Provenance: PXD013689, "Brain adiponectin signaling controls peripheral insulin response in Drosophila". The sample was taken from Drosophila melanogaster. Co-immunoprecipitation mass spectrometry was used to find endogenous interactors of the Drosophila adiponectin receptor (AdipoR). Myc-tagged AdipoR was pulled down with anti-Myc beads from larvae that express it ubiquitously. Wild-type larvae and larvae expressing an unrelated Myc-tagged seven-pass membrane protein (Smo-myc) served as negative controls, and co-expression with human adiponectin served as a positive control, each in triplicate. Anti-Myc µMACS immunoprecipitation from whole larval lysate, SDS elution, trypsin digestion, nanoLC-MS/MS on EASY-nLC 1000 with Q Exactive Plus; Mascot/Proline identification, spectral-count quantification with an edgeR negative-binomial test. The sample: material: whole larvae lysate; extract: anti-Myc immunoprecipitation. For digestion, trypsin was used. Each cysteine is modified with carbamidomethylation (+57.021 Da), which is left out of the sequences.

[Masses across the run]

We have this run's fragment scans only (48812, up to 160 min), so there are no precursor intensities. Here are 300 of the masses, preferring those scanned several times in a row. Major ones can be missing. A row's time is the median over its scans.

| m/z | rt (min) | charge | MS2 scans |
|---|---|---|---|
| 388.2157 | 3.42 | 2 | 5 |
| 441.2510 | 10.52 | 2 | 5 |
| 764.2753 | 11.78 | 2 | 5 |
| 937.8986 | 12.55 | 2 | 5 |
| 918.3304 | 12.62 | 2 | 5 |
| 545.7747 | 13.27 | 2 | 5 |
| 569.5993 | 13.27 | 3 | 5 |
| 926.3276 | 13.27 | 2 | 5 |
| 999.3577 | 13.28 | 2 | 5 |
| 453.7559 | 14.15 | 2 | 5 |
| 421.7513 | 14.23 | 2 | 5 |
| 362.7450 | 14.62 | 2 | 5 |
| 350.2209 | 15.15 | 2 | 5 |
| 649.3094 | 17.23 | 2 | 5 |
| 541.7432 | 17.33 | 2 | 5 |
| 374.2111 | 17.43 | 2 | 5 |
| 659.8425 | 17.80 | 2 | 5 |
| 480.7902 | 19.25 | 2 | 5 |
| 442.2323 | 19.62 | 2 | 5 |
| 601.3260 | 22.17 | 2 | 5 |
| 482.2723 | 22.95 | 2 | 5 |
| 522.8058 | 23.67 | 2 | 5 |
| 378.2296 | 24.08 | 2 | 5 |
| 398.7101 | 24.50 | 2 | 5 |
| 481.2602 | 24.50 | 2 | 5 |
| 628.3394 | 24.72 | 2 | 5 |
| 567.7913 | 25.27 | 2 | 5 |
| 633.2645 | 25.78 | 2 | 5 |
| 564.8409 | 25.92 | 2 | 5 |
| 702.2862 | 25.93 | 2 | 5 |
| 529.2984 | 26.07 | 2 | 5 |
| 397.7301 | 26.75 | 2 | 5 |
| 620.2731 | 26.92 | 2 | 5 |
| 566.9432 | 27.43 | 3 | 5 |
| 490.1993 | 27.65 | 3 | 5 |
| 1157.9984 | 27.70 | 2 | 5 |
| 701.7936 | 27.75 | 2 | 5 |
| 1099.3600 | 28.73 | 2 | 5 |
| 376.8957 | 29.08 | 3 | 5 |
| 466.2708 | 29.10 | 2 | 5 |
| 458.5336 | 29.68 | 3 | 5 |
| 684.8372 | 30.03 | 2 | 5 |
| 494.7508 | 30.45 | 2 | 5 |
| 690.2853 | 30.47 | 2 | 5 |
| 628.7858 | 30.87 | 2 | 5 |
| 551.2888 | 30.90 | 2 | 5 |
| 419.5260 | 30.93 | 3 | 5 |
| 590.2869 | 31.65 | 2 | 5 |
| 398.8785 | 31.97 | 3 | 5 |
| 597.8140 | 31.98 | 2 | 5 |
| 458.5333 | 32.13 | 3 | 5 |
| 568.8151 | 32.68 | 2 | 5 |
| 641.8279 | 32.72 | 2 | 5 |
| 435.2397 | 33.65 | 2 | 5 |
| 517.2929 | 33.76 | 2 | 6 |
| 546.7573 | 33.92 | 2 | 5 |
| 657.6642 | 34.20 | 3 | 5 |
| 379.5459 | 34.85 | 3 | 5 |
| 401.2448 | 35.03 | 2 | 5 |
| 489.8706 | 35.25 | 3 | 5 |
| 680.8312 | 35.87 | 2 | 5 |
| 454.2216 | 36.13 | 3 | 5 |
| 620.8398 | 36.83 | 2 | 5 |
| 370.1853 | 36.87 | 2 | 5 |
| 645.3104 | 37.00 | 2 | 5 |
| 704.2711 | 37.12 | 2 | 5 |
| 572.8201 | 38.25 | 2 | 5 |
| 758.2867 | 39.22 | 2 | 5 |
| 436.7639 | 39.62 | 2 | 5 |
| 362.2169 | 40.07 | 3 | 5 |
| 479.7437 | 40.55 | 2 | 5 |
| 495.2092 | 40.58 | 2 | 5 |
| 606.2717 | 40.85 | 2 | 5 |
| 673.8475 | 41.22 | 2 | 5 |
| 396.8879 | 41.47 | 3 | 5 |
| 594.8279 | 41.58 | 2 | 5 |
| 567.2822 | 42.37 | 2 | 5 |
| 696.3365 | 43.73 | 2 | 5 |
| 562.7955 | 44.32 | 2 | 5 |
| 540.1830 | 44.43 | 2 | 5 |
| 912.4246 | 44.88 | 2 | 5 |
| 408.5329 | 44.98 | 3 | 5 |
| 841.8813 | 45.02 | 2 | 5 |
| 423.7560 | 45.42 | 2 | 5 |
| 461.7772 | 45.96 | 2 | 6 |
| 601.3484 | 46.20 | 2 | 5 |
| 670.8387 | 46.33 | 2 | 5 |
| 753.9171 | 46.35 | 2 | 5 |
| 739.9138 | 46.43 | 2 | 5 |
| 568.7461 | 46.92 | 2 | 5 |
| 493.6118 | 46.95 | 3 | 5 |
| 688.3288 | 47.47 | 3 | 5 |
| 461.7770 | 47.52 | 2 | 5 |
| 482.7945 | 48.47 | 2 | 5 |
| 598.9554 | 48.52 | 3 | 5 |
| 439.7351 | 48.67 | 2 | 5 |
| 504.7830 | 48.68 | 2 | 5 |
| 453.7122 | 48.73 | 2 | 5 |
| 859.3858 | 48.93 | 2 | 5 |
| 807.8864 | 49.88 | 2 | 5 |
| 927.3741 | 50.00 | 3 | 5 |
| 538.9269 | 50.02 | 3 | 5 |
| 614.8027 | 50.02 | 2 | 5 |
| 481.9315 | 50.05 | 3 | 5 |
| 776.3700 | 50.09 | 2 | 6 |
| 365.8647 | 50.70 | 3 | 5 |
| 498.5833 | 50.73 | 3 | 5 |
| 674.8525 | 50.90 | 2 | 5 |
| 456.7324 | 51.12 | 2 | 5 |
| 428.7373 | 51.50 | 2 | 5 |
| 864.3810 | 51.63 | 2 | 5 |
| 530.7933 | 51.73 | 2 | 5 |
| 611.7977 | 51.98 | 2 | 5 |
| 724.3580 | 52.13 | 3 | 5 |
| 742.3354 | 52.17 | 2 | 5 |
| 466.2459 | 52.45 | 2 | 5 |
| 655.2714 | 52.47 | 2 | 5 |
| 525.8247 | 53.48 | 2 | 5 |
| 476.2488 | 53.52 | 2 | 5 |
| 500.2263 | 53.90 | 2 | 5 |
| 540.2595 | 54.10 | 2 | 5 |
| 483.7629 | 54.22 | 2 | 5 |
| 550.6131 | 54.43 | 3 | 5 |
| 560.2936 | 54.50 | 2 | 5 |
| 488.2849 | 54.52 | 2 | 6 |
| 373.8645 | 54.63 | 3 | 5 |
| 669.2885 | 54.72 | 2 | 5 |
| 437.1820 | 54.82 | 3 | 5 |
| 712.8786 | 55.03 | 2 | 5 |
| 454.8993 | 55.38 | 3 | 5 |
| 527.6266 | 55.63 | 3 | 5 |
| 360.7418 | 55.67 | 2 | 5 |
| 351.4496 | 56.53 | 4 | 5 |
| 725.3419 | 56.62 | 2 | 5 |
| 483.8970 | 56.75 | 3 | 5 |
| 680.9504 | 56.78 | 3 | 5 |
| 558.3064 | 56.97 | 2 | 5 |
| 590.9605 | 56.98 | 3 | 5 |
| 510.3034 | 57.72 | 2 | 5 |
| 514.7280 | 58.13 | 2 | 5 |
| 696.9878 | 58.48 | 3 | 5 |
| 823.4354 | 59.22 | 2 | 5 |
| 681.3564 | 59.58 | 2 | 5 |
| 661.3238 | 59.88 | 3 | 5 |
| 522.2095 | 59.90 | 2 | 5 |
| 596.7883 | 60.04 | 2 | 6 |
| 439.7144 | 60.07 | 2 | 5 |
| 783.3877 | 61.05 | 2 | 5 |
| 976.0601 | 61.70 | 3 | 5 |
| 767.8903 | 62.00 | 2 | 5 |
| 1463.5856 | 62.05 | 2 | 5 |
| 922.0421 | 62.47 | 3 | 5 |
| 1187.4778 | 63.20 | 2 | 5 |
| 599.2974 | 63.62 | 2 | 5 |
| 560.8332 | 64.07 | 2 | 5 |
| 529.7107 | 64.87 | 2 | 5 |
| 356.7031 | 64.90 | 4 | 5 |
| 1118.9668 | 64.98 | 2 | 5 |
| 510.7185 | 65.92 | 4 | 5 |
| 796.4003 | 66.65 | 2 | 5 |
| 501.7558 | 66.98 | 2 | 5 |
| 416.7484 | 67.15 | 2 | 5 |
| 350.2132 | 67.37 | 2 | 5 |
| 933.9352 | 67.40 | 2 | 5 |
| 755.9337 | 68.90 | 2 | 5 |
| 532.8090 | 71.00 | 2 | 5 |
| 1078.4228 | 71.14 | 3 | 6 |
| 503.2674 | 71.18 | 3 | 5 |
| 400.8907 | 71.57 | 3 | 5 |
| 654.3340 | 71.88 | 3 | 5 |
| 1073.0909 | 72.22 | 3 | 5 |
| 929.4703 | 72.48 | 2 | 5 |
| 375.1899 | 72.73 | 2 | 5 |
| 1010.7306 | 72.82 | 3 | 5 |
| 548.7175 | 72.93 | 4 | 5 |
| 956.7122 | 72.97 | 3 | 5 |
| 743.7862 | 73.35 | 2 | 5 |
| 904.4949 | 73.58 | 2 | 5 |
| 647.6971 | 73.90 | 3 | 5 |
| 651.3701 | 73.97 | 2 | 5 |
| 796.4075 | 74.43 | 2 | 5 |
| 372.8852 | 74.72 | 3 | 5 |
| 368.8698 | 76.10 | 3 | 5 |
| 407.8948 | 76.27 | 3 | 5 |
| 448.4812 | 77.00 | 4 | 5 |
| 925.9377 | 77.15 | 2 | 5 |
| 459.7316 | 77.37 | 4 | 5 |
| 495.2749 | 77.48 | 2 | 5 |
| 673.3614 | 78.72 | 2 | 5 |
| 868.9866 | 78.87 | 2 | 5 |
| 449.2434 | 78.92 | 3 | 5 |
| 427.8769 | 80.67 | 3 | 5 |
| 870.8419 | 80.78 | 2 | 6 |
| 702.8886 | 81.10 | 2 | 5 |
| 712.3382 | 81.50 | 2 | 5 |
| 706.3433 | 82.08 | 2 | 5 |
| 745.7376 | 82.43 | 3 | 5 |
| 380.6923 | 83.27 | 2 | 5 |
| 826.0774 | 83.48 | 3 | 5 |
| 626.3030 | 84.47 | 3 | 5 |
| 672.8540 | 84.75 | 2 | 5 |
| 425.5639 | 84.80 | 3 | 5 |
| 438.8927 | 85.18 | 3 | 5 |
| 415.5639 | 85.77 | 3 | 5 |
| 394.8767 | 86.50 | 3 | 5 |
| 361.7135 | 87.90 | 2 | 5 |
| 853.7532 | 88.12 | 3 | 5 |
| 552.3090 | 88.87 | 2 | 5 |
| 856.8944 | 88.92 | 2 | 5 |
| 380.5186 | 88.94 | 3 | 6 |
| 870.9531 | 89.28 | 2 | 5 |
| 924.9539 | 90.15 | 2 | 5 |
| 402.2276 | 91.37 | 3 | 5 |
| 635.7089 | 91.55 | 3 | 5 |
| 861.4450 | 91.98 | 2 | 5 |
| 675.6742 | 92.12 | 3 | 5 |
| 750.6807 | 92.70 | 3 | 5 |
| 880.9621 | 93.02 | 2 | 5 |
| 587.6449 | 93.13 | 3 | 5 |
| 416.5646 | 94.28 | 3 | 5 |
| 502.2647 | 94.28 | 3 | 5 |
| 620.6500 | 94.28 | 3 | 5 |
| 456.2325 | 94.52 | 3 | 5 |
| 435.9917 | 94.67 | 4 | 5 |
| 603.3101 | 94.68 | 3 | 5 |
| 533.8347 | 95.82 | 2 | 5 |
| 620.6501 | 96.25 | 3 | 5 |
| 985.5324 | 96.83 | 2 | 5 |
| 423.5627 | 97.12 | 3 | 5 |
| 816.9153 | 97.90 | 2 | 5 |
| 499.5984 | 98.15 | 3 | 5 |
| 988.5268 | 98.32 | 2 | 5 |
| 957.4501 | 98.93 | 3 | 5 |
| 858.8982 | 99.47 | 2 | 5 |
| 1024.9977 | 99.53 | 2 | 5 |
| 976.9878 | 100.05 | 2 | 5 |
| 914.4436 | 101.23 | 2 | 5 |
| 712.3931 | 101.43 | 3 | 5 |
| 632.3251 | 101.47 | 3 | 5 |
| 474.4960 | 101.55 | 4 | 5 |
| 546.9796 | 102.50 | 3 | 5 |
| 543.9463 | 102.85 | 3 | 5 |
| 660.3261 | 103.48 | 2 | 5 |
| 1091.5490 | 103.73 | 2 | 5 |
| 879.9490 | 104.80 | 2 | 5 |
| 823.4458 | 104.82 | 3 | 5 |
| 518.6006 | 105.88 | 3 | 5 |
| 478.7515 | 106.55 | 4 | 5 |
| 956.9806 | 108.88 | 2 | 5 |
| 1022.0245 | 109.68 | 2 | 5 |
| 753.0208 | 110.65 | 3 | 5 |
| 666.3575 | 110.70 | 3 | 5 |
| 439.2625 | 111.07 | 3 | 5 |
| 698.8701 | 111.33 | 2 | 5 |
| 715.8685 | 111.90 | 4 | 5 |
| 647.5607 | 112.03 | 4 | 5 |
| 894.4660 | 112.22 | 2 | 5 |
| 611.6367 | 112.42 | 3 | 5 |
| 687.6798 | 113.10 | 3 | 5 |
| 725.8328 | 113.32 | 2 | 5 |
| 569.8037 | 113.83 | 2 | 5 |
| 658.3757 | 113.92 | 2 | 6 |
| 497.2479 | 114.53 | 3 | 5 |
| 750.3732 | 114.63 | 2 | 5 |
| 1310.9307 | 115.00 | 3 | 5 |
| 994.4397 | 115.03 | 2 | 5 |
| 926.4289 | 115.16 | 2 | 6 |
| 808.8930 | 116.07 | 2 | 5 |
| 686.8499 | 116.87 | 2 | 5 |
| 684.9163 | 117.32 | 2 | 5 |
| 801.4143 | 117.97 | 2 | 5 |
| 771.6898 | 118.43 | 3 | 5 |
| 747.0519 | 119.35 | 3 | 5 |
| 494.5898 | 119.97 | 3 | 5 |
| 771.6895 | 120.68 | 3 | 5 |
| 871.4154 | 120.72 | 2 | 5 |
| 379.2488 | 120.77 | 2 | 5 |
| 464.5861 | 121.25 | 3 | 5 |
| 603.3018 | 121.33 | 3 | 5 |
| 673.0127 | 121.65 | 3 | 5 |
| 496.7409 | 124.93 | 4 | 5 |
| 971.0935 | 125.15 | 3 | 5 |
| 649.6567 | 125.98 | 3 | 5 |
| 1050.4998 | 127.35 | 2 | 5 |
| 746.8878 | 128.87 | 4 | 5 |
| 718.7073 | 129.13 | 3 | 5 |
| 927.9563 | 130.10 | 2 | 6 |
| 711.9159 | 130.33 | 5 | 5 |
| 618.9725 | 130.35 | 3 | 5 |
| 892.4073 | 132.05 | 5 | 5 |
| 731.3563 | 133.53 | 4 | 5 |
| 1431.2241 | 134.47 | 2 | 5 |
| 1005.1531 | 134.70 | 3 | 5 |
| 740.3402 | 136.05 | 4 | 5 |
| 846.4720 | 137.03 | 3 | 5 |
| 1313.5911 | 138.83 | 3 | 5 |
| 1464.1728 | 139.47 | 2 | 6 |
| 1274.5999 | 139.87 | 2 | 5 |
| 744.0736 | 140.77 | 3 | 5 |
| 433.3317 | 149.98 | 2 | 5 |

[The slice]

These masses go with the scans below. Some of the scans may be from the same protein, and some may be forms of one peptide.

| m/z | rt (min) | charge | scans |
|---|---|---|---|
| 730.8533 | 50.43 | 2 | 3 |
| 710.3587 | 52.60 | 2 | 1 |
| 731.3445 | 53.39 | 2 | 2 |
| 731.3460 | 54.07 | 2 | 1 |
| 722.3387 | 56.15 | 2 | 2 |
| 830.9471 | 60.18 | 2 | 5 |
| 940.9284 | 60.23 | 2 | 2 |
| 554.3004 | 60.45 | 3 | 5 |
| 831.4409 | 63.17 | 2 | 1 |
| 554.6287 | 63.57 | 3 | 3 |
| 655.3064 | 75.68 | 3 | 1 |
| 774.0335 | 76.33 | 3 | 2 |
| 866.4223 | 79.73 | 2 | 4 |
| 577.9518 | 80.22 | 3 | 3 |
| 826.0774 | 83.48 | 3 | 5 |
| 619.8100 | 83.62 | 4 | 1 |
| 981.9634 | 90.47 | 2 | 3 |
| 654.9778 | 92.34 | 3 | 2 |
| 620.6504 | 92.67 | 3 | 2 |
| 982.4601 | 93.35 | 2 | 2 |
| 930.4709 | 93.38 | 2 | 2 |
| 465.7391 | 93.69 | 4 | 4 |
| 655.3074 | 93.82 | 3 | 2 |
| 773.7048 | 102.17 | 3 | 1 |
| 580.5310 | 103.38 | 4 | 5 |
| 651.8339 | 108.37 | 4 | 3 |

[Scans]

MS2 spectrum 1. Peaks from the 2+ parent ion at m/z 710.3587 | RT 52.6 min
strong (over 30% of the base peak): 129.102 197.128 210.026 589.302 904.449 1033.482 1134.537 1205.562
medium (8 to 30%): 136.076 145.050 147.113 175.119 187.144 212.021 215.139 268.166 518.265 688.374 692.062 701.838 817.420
Possible peptides: {"LTATESEVATQNR": 0.99}
Protein: Tropomyosin-2 (Tm2, P09491)
Labelled peaks:
175.119 y1
518.265 y4
589.302 y5
688.374 y6
817.420 y7
904.449 y8
1033.482 y9
1134.537 y10
1205.562 y11
215.139 b2
197.128 b2-H2O
268.166 b3-H2O
187.144 a2
701.838 parent-NH3²⁺

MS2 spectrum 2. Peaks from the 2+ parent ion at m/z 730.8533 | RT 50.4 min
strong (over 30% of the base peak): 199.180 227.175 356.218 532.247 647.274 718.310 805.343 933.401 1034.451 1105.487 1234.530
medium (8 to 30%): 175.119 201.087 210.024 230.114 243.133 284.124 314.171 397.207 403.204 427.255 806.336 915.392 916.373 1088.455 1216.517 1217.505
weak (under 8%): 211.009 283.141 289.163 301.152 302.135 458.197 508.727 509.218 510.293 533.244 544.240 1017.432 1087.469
Possible peptides: {"LLEATQSADENNR": 0.99}
Protein: Tropomyosin-2 (Tm2, P09491)
Labelled peaks:
175.119 y1
289.163 y2
403.204 y3
532.247 y4
647.274 y5
718.310 y6
805.343 y7
933.401 y8
1034.451 y9
1105.487 y10
1234.530 y11
227.175 b2
356.218 b3
427.255 b4
915.392 y8-H2O
916.373 y8-NH3
458.197 y8-H2O²⁺
1017.432 y9-NH3
508.727 y9-H2O²⁺
509.218 y9-NH3²⁺
1087.469 y10-H2O
1088.455 y10-NH3
544.240 y10-H2O²⁺
1216.517 y11-H2O
1217.505 y11-NH3
510.293 b5-H2O
199.180 a2
201.087 internal-EA
230.114 internal-TQ
243.133 internal-LE
283.141 internal-ATQ-H2O
284.124 internal-EAT-H2O
301.152 internal-ATQ
302.135 internal-EAT
314.171 internal-LEA

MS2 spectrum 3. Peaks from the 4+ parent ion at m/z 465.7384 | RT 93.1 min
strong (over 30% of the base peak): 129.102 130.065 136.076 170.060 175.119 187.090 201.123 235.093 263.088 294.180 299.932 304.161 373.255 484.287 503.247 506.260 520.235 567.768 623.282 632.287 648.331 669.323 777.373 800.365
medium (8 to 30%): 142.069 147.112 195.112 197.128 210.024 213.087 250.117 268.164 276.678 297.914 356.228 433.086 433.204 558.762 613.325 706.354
Possible peptides: {"KVQQIEEDLEKSEER": 0.99}
Protein: Tropomyosin-2 (Tm2, P09491)
Labelled peaks:
175.119 y1
304.161 y2
433.204 y3
520.235 y4
648.331 y5
777.373 y6
503.247 y8²⁺
567.768 y9²⁺
632.287 y10²⁺
356.228 b3
484.287 b4
558.762 y9-H2O²⁺
623.282 y10-H2O²⁺

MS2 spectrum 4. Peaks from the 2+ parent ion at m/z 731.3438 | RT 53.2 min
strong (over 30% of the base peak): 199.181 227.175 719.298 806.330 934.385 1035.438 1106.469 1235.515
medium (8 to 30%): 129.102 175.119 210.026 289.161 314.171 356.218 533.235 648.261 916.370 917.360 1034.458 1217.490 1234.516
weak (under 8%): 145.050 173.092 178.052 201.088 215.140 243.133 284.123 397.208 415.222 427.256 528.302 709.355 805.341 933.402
Compared with scan 2, the neutral mass is about 0.98 Da heavier. Recurring here: scan 2's b2, b3, b4, y1 and y2. Shifted by that mass: scan 2's y4 to 533.235, y5 to 648.261, y6 to 719.298, y7 to 806.330, y8 to 934.385.
Possible peptides: {"LLEATQSADEN[Deamidated]NR": 0.85, "LLEATQSADENN[Deamidated]R": 0.10}
Protein: Tropomyosin-2 (Tm2, P09491)
Labelled peaks, taking the likeliest candidate:
175.119 y1
289.161 y2
533.235 y4
648.261 y5
719.298 y6
806.330 y7
934.385 y8
1035.438 y9
1106.469 y10
1235.515 y11
227.175 b2
356.218 b3
427.256 b4
528.302 b5
916.370 y8-H2O
917.360 y8-NH3
1217.490 y11-H2O
199.181 a2
173.092 internal-AT
201.088 internal-EA
215.140 internal-LE-CO
243.133 internal-LE
314.171 internal-LEA
415.222 internal-LEAT

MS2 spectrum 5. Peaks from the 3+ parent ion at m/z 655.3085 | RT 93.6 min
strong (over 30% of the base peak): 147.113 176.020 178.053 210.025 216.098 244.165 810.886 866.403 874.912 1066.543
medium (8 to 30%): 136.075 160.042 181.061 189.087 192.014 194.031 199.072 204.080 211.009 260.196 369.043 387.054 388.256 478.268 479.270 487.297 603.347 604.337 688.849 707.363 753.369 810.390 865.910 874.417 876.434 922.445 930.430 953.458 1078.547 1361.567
Possible peptides: {"SQQDEERMDQLTN[Deamidated]QLK": 0.45, "SQQDEERMDQ[Deamidated]LTNQLK": 0.30}
Protein: Tropomyosin-2 (Tm2, P09491), if the peptide is right
Labelled peaks, taking the likeliest candidate:
147.113 y1
260.196 y2
388.256 y3
604.337 y5
688.849 y11²⁺
753.369 y12²⁺
810.886 y13²⁺
874.912 y14²⁺
216.098 b2
865.910 y14-H2O²⁺
866.403 y14-NH3²⁺
930.430 y15-NH3²⁺
199.072 b2-NH3

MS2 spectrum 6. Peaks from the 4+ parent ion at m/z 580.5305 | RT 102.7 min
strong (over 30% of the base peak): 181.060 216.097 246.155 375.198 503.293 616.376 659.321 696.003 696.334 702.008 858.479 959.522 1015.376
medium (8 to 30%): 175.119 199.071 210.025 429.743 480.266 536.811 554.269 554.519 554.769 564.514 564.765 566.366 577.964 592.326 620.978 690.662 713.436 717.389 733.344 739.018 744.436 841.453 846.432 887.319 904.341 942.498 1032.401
Possible peptides: {"SQQDEERMDQLTNQLKEAR": 0.99}
Protein: Tropomyosin-2 (Tm2, P09491)
Labelled peaks:
175.119 y1
246.155 y2
375.198 y3
503.293 y4
616.376 y5
744.436 y6
858.479 y7
429.743 y7²⁺
959.522 y8
480.266 y8²⁺
536.811 y9²⁺
577.964 y14³⁺
620.978 y15³⁺
659.321 y16³⁺
702.008 y17³⁺
216.097 b2
841.453 y7-NH3
942.498 y8-NH3
592.326 y10-NH3²⁺
199.071 b2-NH3

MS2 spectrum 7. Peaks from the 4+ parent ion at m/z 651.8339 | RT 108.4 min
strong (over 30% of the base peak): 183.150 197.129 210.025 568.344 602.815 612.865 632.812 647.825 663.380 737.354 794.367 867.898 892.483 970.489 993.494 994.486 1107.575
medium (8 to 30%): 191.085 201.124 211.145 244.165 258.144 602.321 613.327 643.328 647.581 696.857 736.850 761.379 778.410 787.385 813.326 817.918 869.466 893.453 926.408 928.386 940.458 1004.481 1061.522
Possible peptides: {"KVQQIEEDLEKSEERSTTAQQK": 0.60}
Protein: Tropomyosin-2 (Tm2, P09491), if the peptide is right
Labelled peaks:
632.812 y11²⁺
696.857 y12²⁺
761.379 y13²⁺
817.918 y14²⁺
1004.481 y17²⁺
970.489 b8
258.144 y2-NH3
211.145 b2-NH3
647.581 parent-NH3⁴⁺

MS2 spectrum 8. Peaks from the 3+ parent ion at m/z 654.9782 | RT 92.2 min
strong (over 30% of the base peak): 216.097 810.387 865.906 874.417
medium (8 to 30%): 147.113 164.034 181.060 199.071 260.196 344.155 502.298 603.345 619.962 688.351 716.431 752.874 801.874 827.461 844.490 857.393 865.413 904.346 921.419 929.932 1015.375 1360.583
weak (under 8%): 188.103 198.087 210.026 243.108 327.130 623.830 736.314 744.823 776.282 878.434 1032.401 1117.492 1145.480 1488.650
Compared with scan 6, this peptide measures about 356.18 Da lighter. Recurring here: scan 6's b2. Shifted by that mass: that scan's y4 to 147.113 (y1 here), y5 to 260.196 (y2 here), y7 to 502.298 (y4 here), y8 to 603.345 (y5 here).
Possible peptides: {"SQQDEERMDQLTNQLK": 0.99}
Protein: Tropomyosin-2 (Tm2, P09491)
Labelled peaks:
147.113 y1
260.196 y2
502.298 y4
603.345 y5
716.431 y6
844.490 y7
623.830 y10²⁺
688.351 y11²⁺
752.874 y12²⁺
810.387 y13²⁺
874.417 y14²⁺
216.097 b2
344.155 b3
1360.583 b11
827.461 y7-NH3
801.874 y13-NH3²⁺
865.413 y14-H2O²⁺
865.906 y14-NH3²⁺
929.932 y15-NH3²⁺
198.087 b2-H2O
199.071 b2-NH3
327.130 b3-NH3
188.103 a2
243.108 internal-NQ

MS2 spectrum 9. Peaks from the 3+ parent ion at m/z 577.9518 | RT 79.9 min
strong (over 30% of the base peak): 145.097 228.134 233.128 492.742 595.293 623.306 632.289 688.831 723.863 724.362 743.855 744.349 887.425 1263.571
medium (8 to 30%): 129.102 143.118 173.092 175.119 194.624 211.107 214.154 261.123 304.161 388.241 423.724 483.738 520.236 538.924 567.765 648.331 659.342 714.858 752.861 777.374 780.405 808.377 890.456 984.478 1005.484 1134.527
Against scan 3, this peptide measures about 128.09 Da lighter. Shared peaks include that scan's y1, y2, y4, y5, y6, y9²⁺ and y10²⁺. Moved by the same mass: scan 3's b3 to 228.134 (b2 here).
Possible peptides: {"VQQIEEDLEKSEER": 0.99}
Protein: Tropomyosin-2 (Tm2, P09491)
Labelled peaks:
175.119 y1
304.161 y2
520.236 y4
648.331 y5
777.374 y6
890.456 y7
1005.484 y8
1134.527 y9
567.765 y9²⁺
1263.571 y10
632.289 y10²⁺
688.831 y11²⁺
752.861 y12²⁺
228.134 b2
743.855 y12-H2O²⁺
744.349 y12-NH3²⁺
808.377 y13-NH3²⁺
211.107 b2-NH3

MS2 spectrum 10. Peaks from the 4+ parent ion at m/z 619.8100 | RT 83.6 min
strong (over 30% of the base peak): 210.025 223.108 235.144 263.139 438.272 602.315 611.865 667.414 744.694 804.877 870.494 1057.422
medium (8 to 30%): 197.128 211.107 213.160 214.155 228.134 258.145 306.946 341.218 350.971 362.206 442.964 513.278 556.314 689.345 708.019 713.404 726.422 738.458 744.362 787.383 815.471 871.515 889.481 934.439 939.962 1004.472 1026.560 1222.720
Relative to scan 9, the neutral mass is about 744.38 Da heavier. Shared peaks include scan 9's b2. Moved by the same mass, divided by the ion's charge: scan 9's y9²⁺ to 939.962 (y16²⁺ here), y10²⁺ to 1004.472 (y17²⁺ here).
Possible peptides: {"VQQIEEDLEKSEERSTTAQQK": 0.60}
Protein: Tropomyosin-2 (Tm2, P09491), if the peptide is right
Labelled peaks:
939.962 y16²⁺
1004.472 y17²⁺
228.134 b2
258.145 y2-NH3
211.107 b2-NH3

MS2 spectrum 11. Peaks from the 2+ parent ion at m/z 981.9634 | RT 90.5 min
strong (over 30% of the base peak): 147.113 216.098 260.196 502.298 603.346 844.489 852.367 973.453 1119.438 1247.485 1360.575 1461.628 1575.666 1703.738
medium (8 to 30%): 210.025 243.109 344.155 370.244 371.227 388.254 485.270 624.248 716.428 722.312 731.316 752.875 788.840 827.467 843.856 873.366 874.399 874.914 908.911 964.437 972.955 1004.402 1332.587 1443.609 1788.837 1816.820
Same neutral mass as scan 8, in a different charge state, but 2 min earlier. Recurring here: that scan's b11, y1, y2, y4, y5, y6, y7 and y12²⁺.
Possible peptides: {"SQQDEERMDQLTNQLK": 0.99}
Protein: Tropomyosin-2 (Tm2, P09491)
Labelled peaks:
147.113 y1
260.196 y2
388.254 y3
502.298 y4
603.346 y5
716.428 y6
844.489 y7
752.875 y12²⁺
216.098 b2
344.155 b3
873.366 b7
1004.402 b8
1119.438 b9
1247.485 b10
624.248 b10²⁺
1360.575 b11
1461.628 b12
731.316 b12²⁺
1575.666 b13
1703.738 b14
852.367 b14²⁺
1816.820 b15
908.911 b15²⁺
370.244 y3-H2O
371.227 y3-NH3
485.270 y4-NH3
827.467 y7-NH3
1443.609 b12-H2O
722.312 b12-H2O²⁺
843.856 b14-NH3²⁺
1332.587 a11
972.955 parent-H2O²⁺
973.453 parent-NH3²⁺
243.109 internal-NQ

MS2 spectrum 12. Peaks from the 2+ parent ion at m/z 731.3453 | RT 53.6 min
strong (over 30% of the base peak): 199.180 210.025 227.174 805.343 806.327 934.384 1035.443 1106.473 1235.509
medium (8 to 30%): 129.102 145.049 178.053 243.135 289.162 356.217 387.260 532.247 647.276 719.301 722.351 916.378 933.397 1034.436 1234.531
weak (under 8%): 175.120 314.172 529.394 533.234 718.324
Possible peptides: {"LLEATQSADEN[Deamidated]NR": 0.45, "LLEATQ[Deamidated]SADENNR": 0.45}
Protein: Tropomyosin-2 (Tm2, P09491)
Labelled peaks, taking the likeliest candidate:
175.120 y1
289.162 y2
533.234 y4
719.301 y6
806.327 y7
934.384 y8
1035.443 y9
1106.473 y10
1235.509 y11
227.174 b2
356.217 b3
916.378 y8-H2O
199.180 a2
722.351 parent-H2O²⁺
243.135 internal-LE
314.172 internal-LEA

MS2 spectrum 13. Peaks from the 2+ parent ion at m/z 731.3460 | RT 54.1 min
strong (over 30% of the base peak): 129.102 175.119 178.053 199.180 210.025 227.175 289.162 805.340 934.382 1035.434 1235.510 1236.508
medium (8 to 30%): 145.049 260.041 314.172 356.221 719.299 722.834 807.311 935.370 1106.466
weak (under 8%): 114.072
Same precursor as scan 4. Shared peaks include scan 4's b3, y1, y2, y6, y8, y9, y10 and y11.
Possible peptides: {"LLEATQSADEN[Deamidated]NR": 0.55, "LLEATQSADENN[Deamidated]R": 0.25, "LLEATQ[Deamidated]SADENNR": 0.20}
Protein: Tropomyosin-2 (Tm2, P09491)
Labelled peaks, taking the likeliest candidate:
175.119 y1
289.162 y2
719.299 y6
934.382 y8
1035.434 y9
1106.466 y10
1235.510 y11
227.175 b2
356.221 b3
199.180 a2
722.834 parent-NH3²⁺
314.172 internal-LEA
1236.508 y11 isotope

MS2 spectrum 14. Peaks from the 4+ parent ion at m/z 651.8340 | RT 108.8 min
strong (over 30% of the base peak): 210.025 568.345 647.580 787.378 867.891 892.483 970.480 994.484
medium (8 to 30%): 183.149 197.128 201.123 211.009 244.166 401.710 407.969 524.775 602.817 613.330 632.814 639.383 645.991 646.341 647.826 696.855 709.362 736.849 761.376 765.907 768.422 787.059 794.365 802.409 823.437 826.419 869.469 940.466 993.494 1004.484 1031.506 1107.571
Possible peptides: {"KVQQIEEDLEKSEERSTTAQQK": 0.90}
Protein: Tropomyosin-2 (Tm2, P09491)
Labelled peaks:
524.775 y9²⁺
632.814 y11²⁺
696.855 y12²⁺
761.376 y13²⁺
1004.484 y17²⁺
970.480 b8
1031.506 y9-NH3
647.580 parent-NH3⁴⁺
647.826 parent-NH3⁴⁺ isotope

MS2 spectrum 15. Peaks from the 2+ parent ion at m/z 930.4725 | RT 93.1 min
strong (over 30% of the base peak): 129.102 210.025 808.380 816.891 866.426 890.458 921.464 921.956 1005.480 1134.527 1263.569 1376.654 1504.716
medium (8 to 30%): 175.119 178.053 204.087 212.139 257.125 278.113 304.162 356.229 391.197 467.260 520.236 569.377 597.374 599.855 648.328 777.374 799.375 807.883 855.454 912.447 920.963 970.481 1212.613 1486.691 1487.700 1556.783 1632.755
Same neutral mass as scan 3, at another charge and at about the same time. Recurring here: that scan's b3, y1, y2, y4, y5 and y6.
Possible peptides: {"KVQQIEEDLEKSEER": 0.99}
Protein: Tropomyosin-2 (Tm2, P09491)
Labelled peaks:
175.119 y1
304.162 y2
520.236 y4
648.328 y5
777.374 y6
890.458 y7
1005.480 y8
1134.527 y9
1263.569 y10
1376.654 y11
1504.716 y12
1632.755 y13
816.891 y13²⁺
866.426 y14²⁺
356.229 b3
597.374 b5
855.454 b7
970.481 b8
1212.613 b10
1556.783 b13
1486.691 y12-H2O
1487.700 y12-NH3
807.883 y13-H2O²⁺
808.380 y13-NH3²⁺
467.260 b4-NH3
569.377 a5
921.464 parent-H2O²⁺
921.956 parent-NH3²⁺
257.125 internal-QQ

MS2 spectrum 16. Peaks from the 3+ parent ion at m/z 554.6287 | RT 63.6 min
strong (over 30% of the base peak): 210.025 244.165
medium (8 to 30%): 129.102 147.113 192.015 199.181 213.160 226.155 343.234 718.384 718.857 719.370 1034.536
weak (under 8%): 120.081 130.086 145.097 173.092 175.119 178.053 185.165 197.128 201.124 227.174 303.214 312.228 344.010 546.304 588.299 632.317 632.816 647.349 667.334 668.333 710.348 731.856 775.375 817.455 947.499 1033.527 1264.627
Possible peptides: {"LLTATESEVATQN[Deamidated]RK": 0.95}
Protein: Tropomyosin-2 (Tm2, P09491)
Labelled peaks:
147.113 y1
303.214 y2
546.304 y4
647.349 y5
718.384 y6
817.455 y7
1033.527 y9
632.317 y11²⁺
227.174 b2
129.102 y1-H2O
130.086 y1-NH3
199.181 a2

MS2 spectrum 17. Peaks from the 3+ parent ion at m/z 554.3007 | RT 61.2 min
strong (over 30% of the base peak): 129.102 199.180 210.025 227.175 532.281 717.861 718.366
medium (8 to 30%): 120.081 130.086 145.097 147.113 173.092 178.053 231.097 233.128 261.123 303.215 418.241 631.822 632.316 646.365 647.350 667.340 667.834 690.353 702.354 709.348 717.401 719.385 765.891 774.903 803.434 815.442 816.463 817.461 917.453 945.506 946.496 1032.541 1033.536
Against scan 16, the neutral mass is about 0.98 Da lighter. Shared peaks include that scan's b2, y1 and y2. Shifted by that mass, divided by the ion's charge: scan 16's y5 to 646.365, y6 to 717.401, y7 to 816.463, y9 to 1032.541, y11²⁺ to 631.822.
Possible peptides: {"LLTATESEVATQNRK": 0.99}
Protein: Tropomyosin-2 (Tm2, P09491)
Labelled peaks:
147.113 y1
303.215 y2
646.365 y5
717.401 y6
816.463 y7
945.506 y8
1032.541 y9
631.822 y11²⁺
667.340 y12²⁺
717.861 y13²⁺
227.175 b2
129.102 y1-H2O
130.086 y1-NH3
709.348 y13-NH3²⁺
765.891 y14-NH3²⁺
199.180 a2
145.097 internal-TA-CO
173.092 internal-TA
231.097 internal-TE
718.366 y13²⁺ isotope
817.461 y7 isotope

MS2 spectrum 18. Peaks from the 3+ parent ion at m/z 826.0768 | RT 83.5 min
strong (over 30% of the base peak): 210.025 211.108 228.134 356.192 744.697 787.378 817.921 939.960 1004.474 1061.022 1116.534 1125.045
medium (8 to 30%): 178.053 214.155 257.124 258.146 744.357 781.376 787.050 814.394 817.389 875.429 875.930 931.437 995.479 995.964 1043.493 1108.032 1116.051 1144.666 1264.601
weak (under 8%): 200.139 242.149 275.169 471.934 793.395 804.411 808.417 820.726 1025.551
Against scan 9, this peptide measures about 744.38 Da heavier. Recurring here: that scan's b2. Shifted by that mass, divided by the ion's charge: that scan's y4 to 1264.601 (y11 here), y9²⁺ to 939.960 (y16²⁺ here), y10²⁺ to 1004.474 (y17²⁺ here), y11²⁺ to 1061.022 (y18²⁺ here), y12²⁺ to 1125.045 (y19²⁺ here).
Possible peptides: {"VQQIEEDLEKSEERSTTAQQK": 0.90}
Protein: Tropomyosin-2 (Tm2, P09491)
Labelled peaks:
275.169 y2
1264.601 y11
817.921 y14²⁺
875.429 y15²⁺
939.960 y16²⁺
1004.474 y17²⁺
1061.022 y18²⁺
1125.045 y19²⁺
228.134 b2
356.192 b3
258.146 y2-NH3
931.437 y16-NH3²⁺
995.479 y17-H2O²⁺
995.964 y17-NH3²⁺
1116.051 y19-H2O²⁺
1116.534 y19-NH3²⁺
211.108 b2-NH3
200.139 a2
214.155 internal-QI-CO
242.149 internal-QI
257.124 internal-QQ

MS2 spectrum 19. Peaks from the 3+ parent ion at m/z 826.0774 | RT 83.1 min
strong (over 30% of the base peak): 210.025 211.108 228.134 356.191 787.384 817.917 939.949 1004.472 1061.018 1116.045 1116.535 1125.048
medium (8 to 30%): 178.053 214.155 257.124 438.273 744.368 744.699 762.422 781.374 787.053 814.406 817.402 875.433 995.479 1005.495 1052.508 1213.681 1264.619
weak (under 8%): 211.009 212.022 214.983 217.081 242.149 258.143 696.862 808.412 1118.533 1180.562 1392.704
The same precursor as scan 18 and at about the same time. The peaks in common include scan 18's b3, y11, y14²⁺, y15²⁺, y16²⁺, y17²⁺, y18²⁺ and y19²⁺.
Possible peptides: {"VQQIEEDLEKSEERSTTAQQK": 0.90}
Protein: Tropomyosin-2 (Tm2, P09491)
Labelled peaks:
1264.619 y11
1392.704 y12
696.862 y12²⁺
817.917 y14²⁺
875.433 y15²⁺
939.949 y16²⁺
1004.472 y17²⁺
1061.018 y18²⁺
1125.048 y19²⁺
228.134 b2
356.191 b3
258.143 y2-NH3
995.479 y17-H2O²⁺
1052.508 y18-NH3²⁺
1116.045 y19-H2O²⁺
1116.535 y19-NH3²⁺
1180.562 y20-NH3²⁺
211.108 b2-NH3
214.155 internal-QI-CO
217.081 internal-SE
242.149 internal-QI
257.124 internal-QQ

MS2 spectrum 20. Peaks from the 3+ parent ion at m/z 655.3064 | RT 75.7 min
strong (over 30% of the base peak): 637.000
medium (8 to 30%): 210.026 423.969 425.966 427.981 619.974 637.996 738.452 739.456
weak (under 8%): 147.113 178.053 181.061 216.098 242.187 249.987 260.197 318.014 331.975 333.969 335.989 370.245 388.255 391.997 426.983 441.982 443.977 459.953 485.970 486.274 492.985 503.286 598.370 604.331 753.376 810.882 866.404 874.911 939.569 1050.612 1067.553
Against scan 8, this peptide measures about 0.98 Da heavier. Recurring here: that scan's b2, y1 and y2. Moved by the same mass, divided by the ion's charge: that scan's y4 to 503.286, y5 to 604.331, y13²⁺ to 810.882, y14²⁺ to 874.911.
Possible peptides: {"SQQDEERMDQLTN[Deamidated]QLK": 0.90}
Protein: Tropomyosin-2 (Tm2, P09491)
Labelled peaks:
147.113 y1
260.197 y2
388.255 y3
503.286 y4
604.331 y5
810.882 y13²⁺
874.911 y14²⁺
216.098 b2
242.187 y2-H2O
370.245 y3-H2O
866.404 y14-NH3²⁺

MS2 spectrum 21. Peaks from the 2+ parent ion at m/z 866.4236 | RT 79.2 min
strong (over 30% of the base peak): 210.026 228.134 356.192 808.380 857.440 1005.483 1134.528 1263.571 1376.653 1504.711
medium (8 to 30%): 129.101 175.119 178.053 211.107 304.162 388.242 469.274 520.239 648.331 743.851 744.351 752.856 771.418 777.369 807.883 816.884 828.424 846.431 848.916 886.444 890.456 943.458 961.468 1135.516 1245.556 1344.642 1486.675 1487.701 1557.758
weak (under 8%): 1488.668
Same neutral mass as scan 9, at another charge. The peaks in common include that scan's y4, y5, y6, y7, y8, y9, y10 and y12²⁺.
Possible peptides: {"VQQIEEDLEKSEER": 0.99}
Protein: Tropomyosin-2 (Tm2, P09491)
Labelled peaks:
175.119 y1
304.162 y2
520.239 y4
648.331 y5
777.369 y6
890.456 y7
1005.483 y8
1134.528 y9
1263.571 y10
1376.653 y11
1504.711 y12
752.856 y12²⁺
816.884 y13²⁺
228.134 b2
356.192 b3
469.274 b4
1245.556 y10-H2O
743.851 y12-H2O²⁺
744.351 y12-NH3²⁺
807.883 y13-H2O²⁺
808.380 y13-NH3²⁺
211.107 b2-NH3

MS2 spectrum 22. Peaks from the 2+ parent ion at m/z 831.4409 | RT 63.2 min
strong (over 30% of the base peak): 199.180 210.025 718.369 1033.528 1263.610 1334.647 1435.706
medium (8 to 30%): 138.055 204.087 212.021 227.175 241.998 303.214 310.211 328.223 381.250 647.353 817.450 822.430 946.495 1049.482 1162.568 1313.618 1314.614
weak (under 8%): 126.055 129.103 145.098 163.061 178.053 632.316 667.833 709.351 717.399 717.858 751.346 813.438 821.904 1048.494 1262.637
Same neutral mass as scan 16, in a different charge state and at about the same time. Shared peaks include scan 16's b2, y2, y5, y7, y9 and y11²⁺.
Possible peptides: {"LLTATESEVATQN[Deamidated]RK": 0.98}
Protein: Tropomyosin-2 (Tm2, P09491)
Labelled peaks:
303.214 y2
647.353 y5
817.450 y7
946.495 y8
1033.528 y9
1162.568 y10
1263.610 y11
632.316 y11²⁺
1334.647 y12
667.833 y12²⁺
1435.706 y13
227.175 b2
328.223 b3
129.103 y1-H2O
709.351 y13-H2O²⁺
310.211 b3-H2O
381.250 b4-H2O
199.180 a2
822.430 parent-H2O²⁺

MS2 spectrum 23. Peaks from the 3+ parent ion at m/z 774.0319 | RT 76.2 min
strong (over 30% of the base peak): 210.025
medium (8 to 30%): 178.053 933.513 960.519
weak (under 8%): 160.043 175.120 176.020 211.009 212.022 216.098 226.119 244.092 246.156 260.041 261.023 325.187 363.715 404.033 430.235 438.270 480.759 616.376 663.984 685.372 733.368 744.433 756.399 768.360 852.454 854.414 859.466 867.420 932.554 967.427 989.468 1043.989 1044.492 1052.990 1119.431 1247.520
Compared with scan 6, the neutral mass is about 0.98 Da heavier. Recurring here: scan 6's b2, y1, y2, y5 and y6. Shifted by that mass, divided by the ion's charge: scan 6's y7 to 859.466, y7²⁺ to 430.235, y8 to 960.519, y8²⁺ to 480.759.
Possible peptides: {"SQQDEERMDQLTN[Deamidated]QLKEAR": 0.98}
Protein: Tropomyosin-2 (Tm2, P09491)
Labelled peaks:
175.120 y1
246.156 y2
616.376 y5
744.433 y6
859.466 y7
430.235 y7²⁺
960.519 y8
480.759 y8²⁺
1052.990 y17²⁺
216.098 b2
1119.431 b9
1247.520 b10
363.715 y6-H2O²⁺
1043.989 y17-H2O²⁺
1044.492 y17-NH3²⁺
768.360 parent-NH3³⁺

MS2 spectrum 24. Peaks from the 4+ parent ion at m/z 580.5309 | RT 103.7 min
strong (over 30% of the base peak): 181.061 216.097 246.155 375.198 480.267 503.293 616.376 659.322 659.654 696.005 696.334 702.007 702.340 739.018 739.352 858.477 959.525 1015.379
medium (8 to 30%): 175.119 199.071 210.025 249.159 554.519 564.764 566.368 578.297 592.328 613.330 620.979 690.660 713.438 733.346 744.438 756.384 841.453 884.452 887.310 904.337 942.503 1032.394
The same precursor as scan 6. Shared peaks include that scan's y5, y6, y7, y8, y8²⁺, y15³⁺, y16³⁺ and y17³⁺.
Possible peptides: {"SQQDEERMDQLTNQLKEAR": 0.99}
Protein: Tropomyosin-2 (Tm2, P09491)
Labelled peaks:
175.119 y1
246.155 y2
375.198 y3
503.293 y4
616.376 y5
744.438 y6
858.477 y7
959.525 y8
480.267 y8²⁺
620.979 y15³⁺
659.322 y16³⁺
702.007 y17³⁺
216.097 b2
841.453 y7-NH3
942.503 y8-NH3
592.328 y10-NH3²⁺
199.071 b2-NH3
659.654 y16³⁺ isotope
702.340 y17³⁺ isotope

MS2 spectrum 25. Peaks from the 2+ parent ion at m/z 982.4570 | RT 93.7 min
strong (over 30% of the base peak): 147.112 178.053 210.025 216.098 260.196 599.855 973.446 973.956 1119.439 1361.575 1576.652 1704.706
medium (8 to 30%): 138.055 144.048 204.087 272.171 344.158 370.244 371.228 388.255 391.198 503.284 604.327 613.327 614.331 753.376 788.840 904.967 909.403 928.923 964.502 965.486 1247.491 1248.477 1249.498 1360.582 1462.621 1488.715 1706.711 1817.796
The same neutral mass as scan 20, at another charge, but 18 min later. Shared peaks include scan 20's b2, y1, y2, y3, y4 and y5.
Possible peptides: {"SQQDEERMDQLTN[Deamidated]QLK": 0.99}
Protein: Tropomyosin-2 (Tm2, P09491)
Labelled peaks:
147.112 y1
260.196 y2
388.255 y3
503.284 y4
604.327 y5
753.376 y12²⁺
216.098 b2
344.158 b3
1119.439 b9
1247.491 b10
1360.582 b11
1576.652 b13
788.840 b13²⁺
1704.706 b14
1817.796 b15
909.403 b15²⁺
370.244 y3-H2O
371.228 y3-NH3
1488.715 y12-NH3
973.446 parent-H2O²⁺
973.956 parent-NH3²⁺

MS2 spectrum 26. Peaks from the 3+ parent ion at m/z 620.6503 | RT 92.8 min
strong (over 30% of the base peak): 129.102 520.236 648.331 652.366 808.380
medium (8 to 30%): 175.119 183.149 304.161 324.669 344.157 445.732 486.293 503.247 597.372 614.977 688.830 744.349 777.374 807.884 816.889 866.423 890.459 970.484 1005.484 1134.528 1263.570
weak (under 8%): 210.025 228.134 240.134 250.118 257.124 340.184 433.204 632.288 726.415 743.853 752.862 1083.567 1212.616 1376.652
The same neutral mass as scan 15, at another charge and at about the same time. The peaks in common include scan 15's y6, y7, y8, y9, y10, y11, y13²⁺ and y14²⁺.
Possible peptides: {"KVQQIEEDLEKSEER": 0.99}
Protein: Tropomyosin-2 (Tm2, P09491)
Labelled peaks:
175.119 y1
304.161 y2
433.204 y3
520.236 y4
648.331 y5
324.669 y5²⁺
777.374 y6
890.459 y7
445.732 y7²⁺
1005.484 y8
503.247 y8²⁺
1134.528 y9
1263.570 y10
632.288 y10²⁺
1376.652 y11
688.830 y11²⁺
752.862 y12²⁺
816.889 y13²⁺
866.423 y14²⁺
597.372 b5
726.415 b6
970.484 b8
1083.567 b9
1212.616 b10
743.853 y12-H2O²⁺
744.349 y12-NH3²⁺
807.884 y13-H2O²⁺
808.380 y13-NH3²⁺
614.977 parent-NH3³⁺
228.134 internal-VQ
257.124 internal-QQ

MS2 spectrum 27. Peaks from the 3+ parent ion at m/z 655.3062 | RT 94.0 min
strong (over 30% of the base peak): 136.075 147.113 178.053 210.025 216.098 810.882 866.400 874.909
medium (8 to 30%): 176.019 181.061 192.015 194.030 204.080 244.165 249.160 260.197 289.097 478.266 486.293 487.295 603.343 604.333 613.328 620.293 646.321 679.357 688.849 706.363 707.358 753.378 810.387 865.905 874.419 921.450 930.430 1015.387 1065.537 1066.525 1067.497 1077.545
The same precursor as scan 20, but 18 min later. The peaks in common include scan 20's b2, y1, y2, y5, y13²⁺ and y14²⁺.
Possible peptides: {"SQQDEERMDQLTN[Deamidated]QLK": 0.70, "SQQDEERMDQ[Deamidated]LTNQLK": 0.10, "SQQDEERMDQLTNQ[Deamidated]LK": 0.10}
Protein: Tropomyosin-2 (Tm2, P09491)
Labelled peaks, taking the likeliest candidate:
147.113 y1
260.197 y2
604.333 y5
688.849 y11²⁺
810.882 y13²⁺
874.909 y14²⁺
216.098 b2
865.905 y14-H2O²⁺
866.400 y14-NH3²⁺
930.430 y15-NH3²⁺

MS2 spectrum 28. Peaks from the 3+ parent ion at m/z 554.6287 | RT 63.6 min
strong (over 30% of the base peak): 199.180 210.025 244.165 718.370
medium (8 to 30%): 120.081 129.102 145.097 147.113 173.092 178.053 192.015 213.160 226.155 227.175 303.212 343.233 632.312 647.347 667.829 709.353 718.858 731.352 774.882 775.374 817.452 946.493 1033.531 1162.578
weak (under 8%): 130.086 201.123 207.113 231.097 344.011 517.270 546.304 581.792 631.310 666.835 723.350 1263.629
The same precursor as scan 16 and at about the same time. The peaks in common include that scan's y1, y2, y4, y5, y6, y7, y9 and y11²⁺.
Possible peptides: {"LLTATESEVATQN[Deamidated]RK": 0.95}
Protein: Tropomyosin-2 (Tm2, P09491)
Labelled peaks:
147.113 y1
303.212 y2
546.304 y4
647.347 y5
718.370 y6
817.452 y7
946.493 y8
1033.531 y9
517.270 y9²⁺
1162.578 y10
581.792 y10²⁺
1263.629 y11
632.312 y11²⁺
667.829 y12²⁺
774.882 y14²⁺
227.175 b2
129.102 y1-H2O
130.086 y1-NH3
709.353 y13-H2O²⁺
199.180 a2
145.097 internal-TA-CO
173.092 internal-TA
231.097 internal-TE

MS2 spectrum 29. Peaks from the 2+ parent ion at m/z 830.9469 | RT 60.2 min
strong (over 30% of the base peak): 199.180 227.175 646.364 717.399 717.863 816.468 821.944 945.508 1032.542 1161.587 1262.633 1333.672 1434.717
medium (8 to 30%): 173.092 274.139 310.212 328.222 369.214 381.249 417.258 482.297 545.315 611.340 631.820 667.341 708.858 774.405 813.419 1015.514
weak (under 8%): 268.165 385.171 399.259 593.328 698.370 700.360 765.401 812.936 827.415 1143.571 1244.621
The same neutral mass as scan 17, in a different charge state. The peaks in common include that scan's y5, y6, y7, y8, y9, y11²⁺, y12²⁺ and y13²⁺.
Possible peptides: {"LLTATESEVATQNRK": 0.99}
Protein: Tropomyosin-2 (Tm2, P09491)
Labelled peaks:
417.258 y3
545.315 y4
646.364 y5
717.399 y6
816.468 y7
945.508 y8
1032.542 y9
1161.587 y10
1262.633 y11
631.820 y11²⁺
1333.672 y12
667.341 y12²⁺
1434.717 y13
717.863 y13²⁺
774.405 y14²⁺
227.175 b2
328.222 b3
399.259 b4
1143.571 y10-H2O
708.858 y13-H2O²⁺
765.401 y14-H2O²⁺
310.212 b3-H2O
381.249 b4-H2O
482.297 b5-H2O
611.340 b6-H2O
698.370 b7-H2O
827.415 b8-H2O
199.180 a2
821.944 parent-H2O²⁺
173.092 internal-TA
274.139 internal-TAT

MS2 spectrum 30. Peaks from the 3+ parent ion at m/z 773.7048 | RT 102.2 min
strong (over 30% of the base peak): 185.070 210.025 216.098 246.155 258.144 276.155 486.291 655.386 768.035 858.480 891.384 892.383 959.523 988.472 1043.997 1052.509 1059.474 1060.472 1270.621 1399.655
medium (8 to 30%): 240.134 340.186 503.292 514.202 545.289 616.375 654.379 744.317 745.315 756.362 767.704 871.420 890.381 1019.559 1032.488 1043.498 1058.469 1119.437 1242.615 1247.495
The same neutral mass as scan 6, at another charge. Recurring here: scan 6's b2, y2, y4, y5, y7 and y8.
Possible peptides: {"SQQDEERMDQLTNQLKEAR": 0.99}
Protein: Tropomyosin-2 (Tm2, P09491)
Labelled peaks:
246.155 y2
503.292 y4
616.375 y5
858.480 y7
959.523 y8
988.472 y16²⁺
1052.509 y17²⁺
216.098 b2
1119.437 b9
1247.495 b10
1043.498 y17-H2O²⁺
1043.997 y17-NH3²⁺
767.704 parent-H2O³⁺
768.035 parent-NH3³⁺

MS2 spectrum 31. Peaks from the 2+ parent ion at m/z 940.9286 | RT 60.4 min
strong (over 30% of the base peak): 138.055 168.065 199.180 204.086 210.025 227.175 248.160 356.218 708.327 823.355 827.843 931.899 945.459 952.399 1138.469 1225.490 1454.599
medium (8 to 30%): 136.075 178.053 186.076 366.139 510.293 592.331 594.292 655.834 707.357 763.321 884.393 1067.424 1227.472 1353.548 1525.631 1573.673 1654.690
Relative to scan 4, this peptide measures about 419.17 Da heavier. Shared peaks include scan 4's b2 and b3. Moved by the same mass: scan 4's y2 to 708.327 (y5 here), y4 to 952.399 (y7 here), y5 to 1067.424 (y8 here), y6 to 1138.469 (y9 here), y7 to 1225.490 (y10 here).
Possible peptides: {"LLEATQSADEN[Deamidated]NRMCK": 0.95}
Protein: Tropomyosin-2 (Tm2, P09491)
Labelled peaks:
708.327 y5
823.355 y6
952.399 y7
1067.424 y8
1138.469 y9
1225.490 y10
1353.548 y11
1454.599 y12
1525.631 y13
763.321 y13²⁺
1654.690 y14
827.843 y14²⁺
884.393 y15²⁺
227.175 b2
356.218 b3
510.293 b5-H2O
199.180 a2

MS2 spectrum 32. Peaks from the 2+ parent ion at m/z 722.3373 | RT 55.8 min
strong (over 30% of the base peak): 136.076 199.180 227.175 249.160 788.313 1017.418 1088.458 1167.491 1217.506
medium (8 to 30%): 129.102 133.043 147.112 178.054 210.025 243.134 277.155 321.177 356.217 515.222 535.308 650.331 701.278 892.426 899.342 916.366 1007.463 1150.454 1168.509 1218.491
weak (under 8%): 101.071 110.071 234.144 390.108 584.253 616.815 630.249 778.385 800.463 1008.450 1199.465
Possible peptides: {"LLEATQSADENN[Ammonia-loss]R": 0.35, "LLEATQSADEN[Ammonia-loss]NR": 0.35}
Protein: Tropomyosin-2 (Tm2, P09491), if the peptide is right
Labelled peaks, taking the likeliest candidate:
515.222 y4
630.249 y5
701.278 y6
788.313 y7
916.366 y8
1017.418 y9
1088.458 y10
1217.506 y11
227.175 b2
356.217 b3
899.342 y8-NH3
199.180 a2
101.071 Q immonium

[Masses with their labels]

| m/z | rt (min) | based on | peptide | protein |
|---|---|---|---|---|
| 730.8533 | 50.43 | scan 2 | LLEATQSADENNR | Tm2 |
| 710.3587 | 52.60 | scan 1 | LTATESEVATQNR | Tm2 |
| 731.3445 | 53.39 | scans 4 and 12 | LLEATQSADEN[Deamidated]NR (site uncertain) | Tm2 |
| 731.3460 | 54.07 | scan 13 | LLEATQSADEN[Deamidated]NR (site uncertain) | Tm2 |
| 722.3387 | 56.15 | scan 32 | LLEATQSADENN[Ammonia-loss]R (only a guess) | Tm2, if the peptide is right |
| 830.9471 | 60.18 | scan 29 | LLTATESEVATQNRK | Tm2 |
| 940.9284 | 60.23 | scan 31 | LLEATQSADEN[Deamidated]NRMCK | Tm2 |
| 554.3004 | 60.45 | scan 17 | LLTATESEVATQNRK | Tm2 |
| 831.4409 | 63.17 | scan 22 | LLTATESEVATQN[Deamidated]RK | Tm2 |
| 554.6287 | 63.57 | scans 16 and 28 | LLTATESEVATQN[Deamidated]RK | Tm2 |
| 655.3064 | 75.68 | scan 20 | SQQDEERMDQLTN[Deamidated]QLK | Tm2 |
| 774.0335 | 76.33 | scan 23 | SQQDEERMDQLTN[Deamidated]QLKEAR | Tm2 |
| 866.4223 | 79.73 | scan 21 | VQQIEEDLEKSEER | Tm2 |
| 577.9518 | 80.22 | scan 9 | VQQIEEDLEKSEER | Tm2 |
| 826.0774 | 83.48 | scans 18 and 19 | VQQIEEDLEKSEERSTTAQQK | Tm2 |
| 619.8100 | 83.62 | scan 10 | VQQIEEDLEKSEERSTTAQQK (uncertain) | Tm2, if the peptide is right |
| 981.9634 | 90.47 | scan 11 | SQQDEERMDQLTNQLK | Tm2 |
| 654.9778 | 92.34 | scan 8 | SQQDEERMDQLTNQLK | Tm2 |
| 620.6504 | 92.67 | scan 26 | KVQQIEEDLEKSEER | Tm2 |
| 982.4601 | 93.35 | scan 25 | SQQDEERMDQLTN[Deamidated]QLK | Tm2 |
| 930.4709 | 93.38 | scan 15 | KVQQIEEDLEKSEER | Tm2 |
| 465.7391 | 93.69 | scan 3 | KVQQIEEDLEKSEER | Tm2 |
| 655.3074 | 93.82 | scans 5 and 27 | SQQDEERMDQLTN[Deamidated]QLK (site uncertain) | Tm2 |
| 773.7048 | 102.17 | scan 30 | SQQDEERMDQLTNQLKEAR | Tm2 |
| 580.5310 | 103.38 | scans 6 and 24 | SQQDEERMDQLTNQLKEAR | Tm2 |
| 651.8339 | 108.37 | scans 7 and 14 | KVQQIEEDLEKSEERSTTAQQK | Tm2 |

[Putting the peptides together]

- Scans 1, 2, 3, 4, 6, 8, 9, 11, 12, 13, 14, 15, 16, 17, 18, 19, 20, 21, 22, 23, 24, 25, 26, 27, 28, 29, 30 and 31: 10 peptides of Tropomyosin-2 (Tm2, P09491). These scans cover residues 77-128 and 134-152 of its 284 residues. Scans 5, 7, 10 and 32 may belong here too.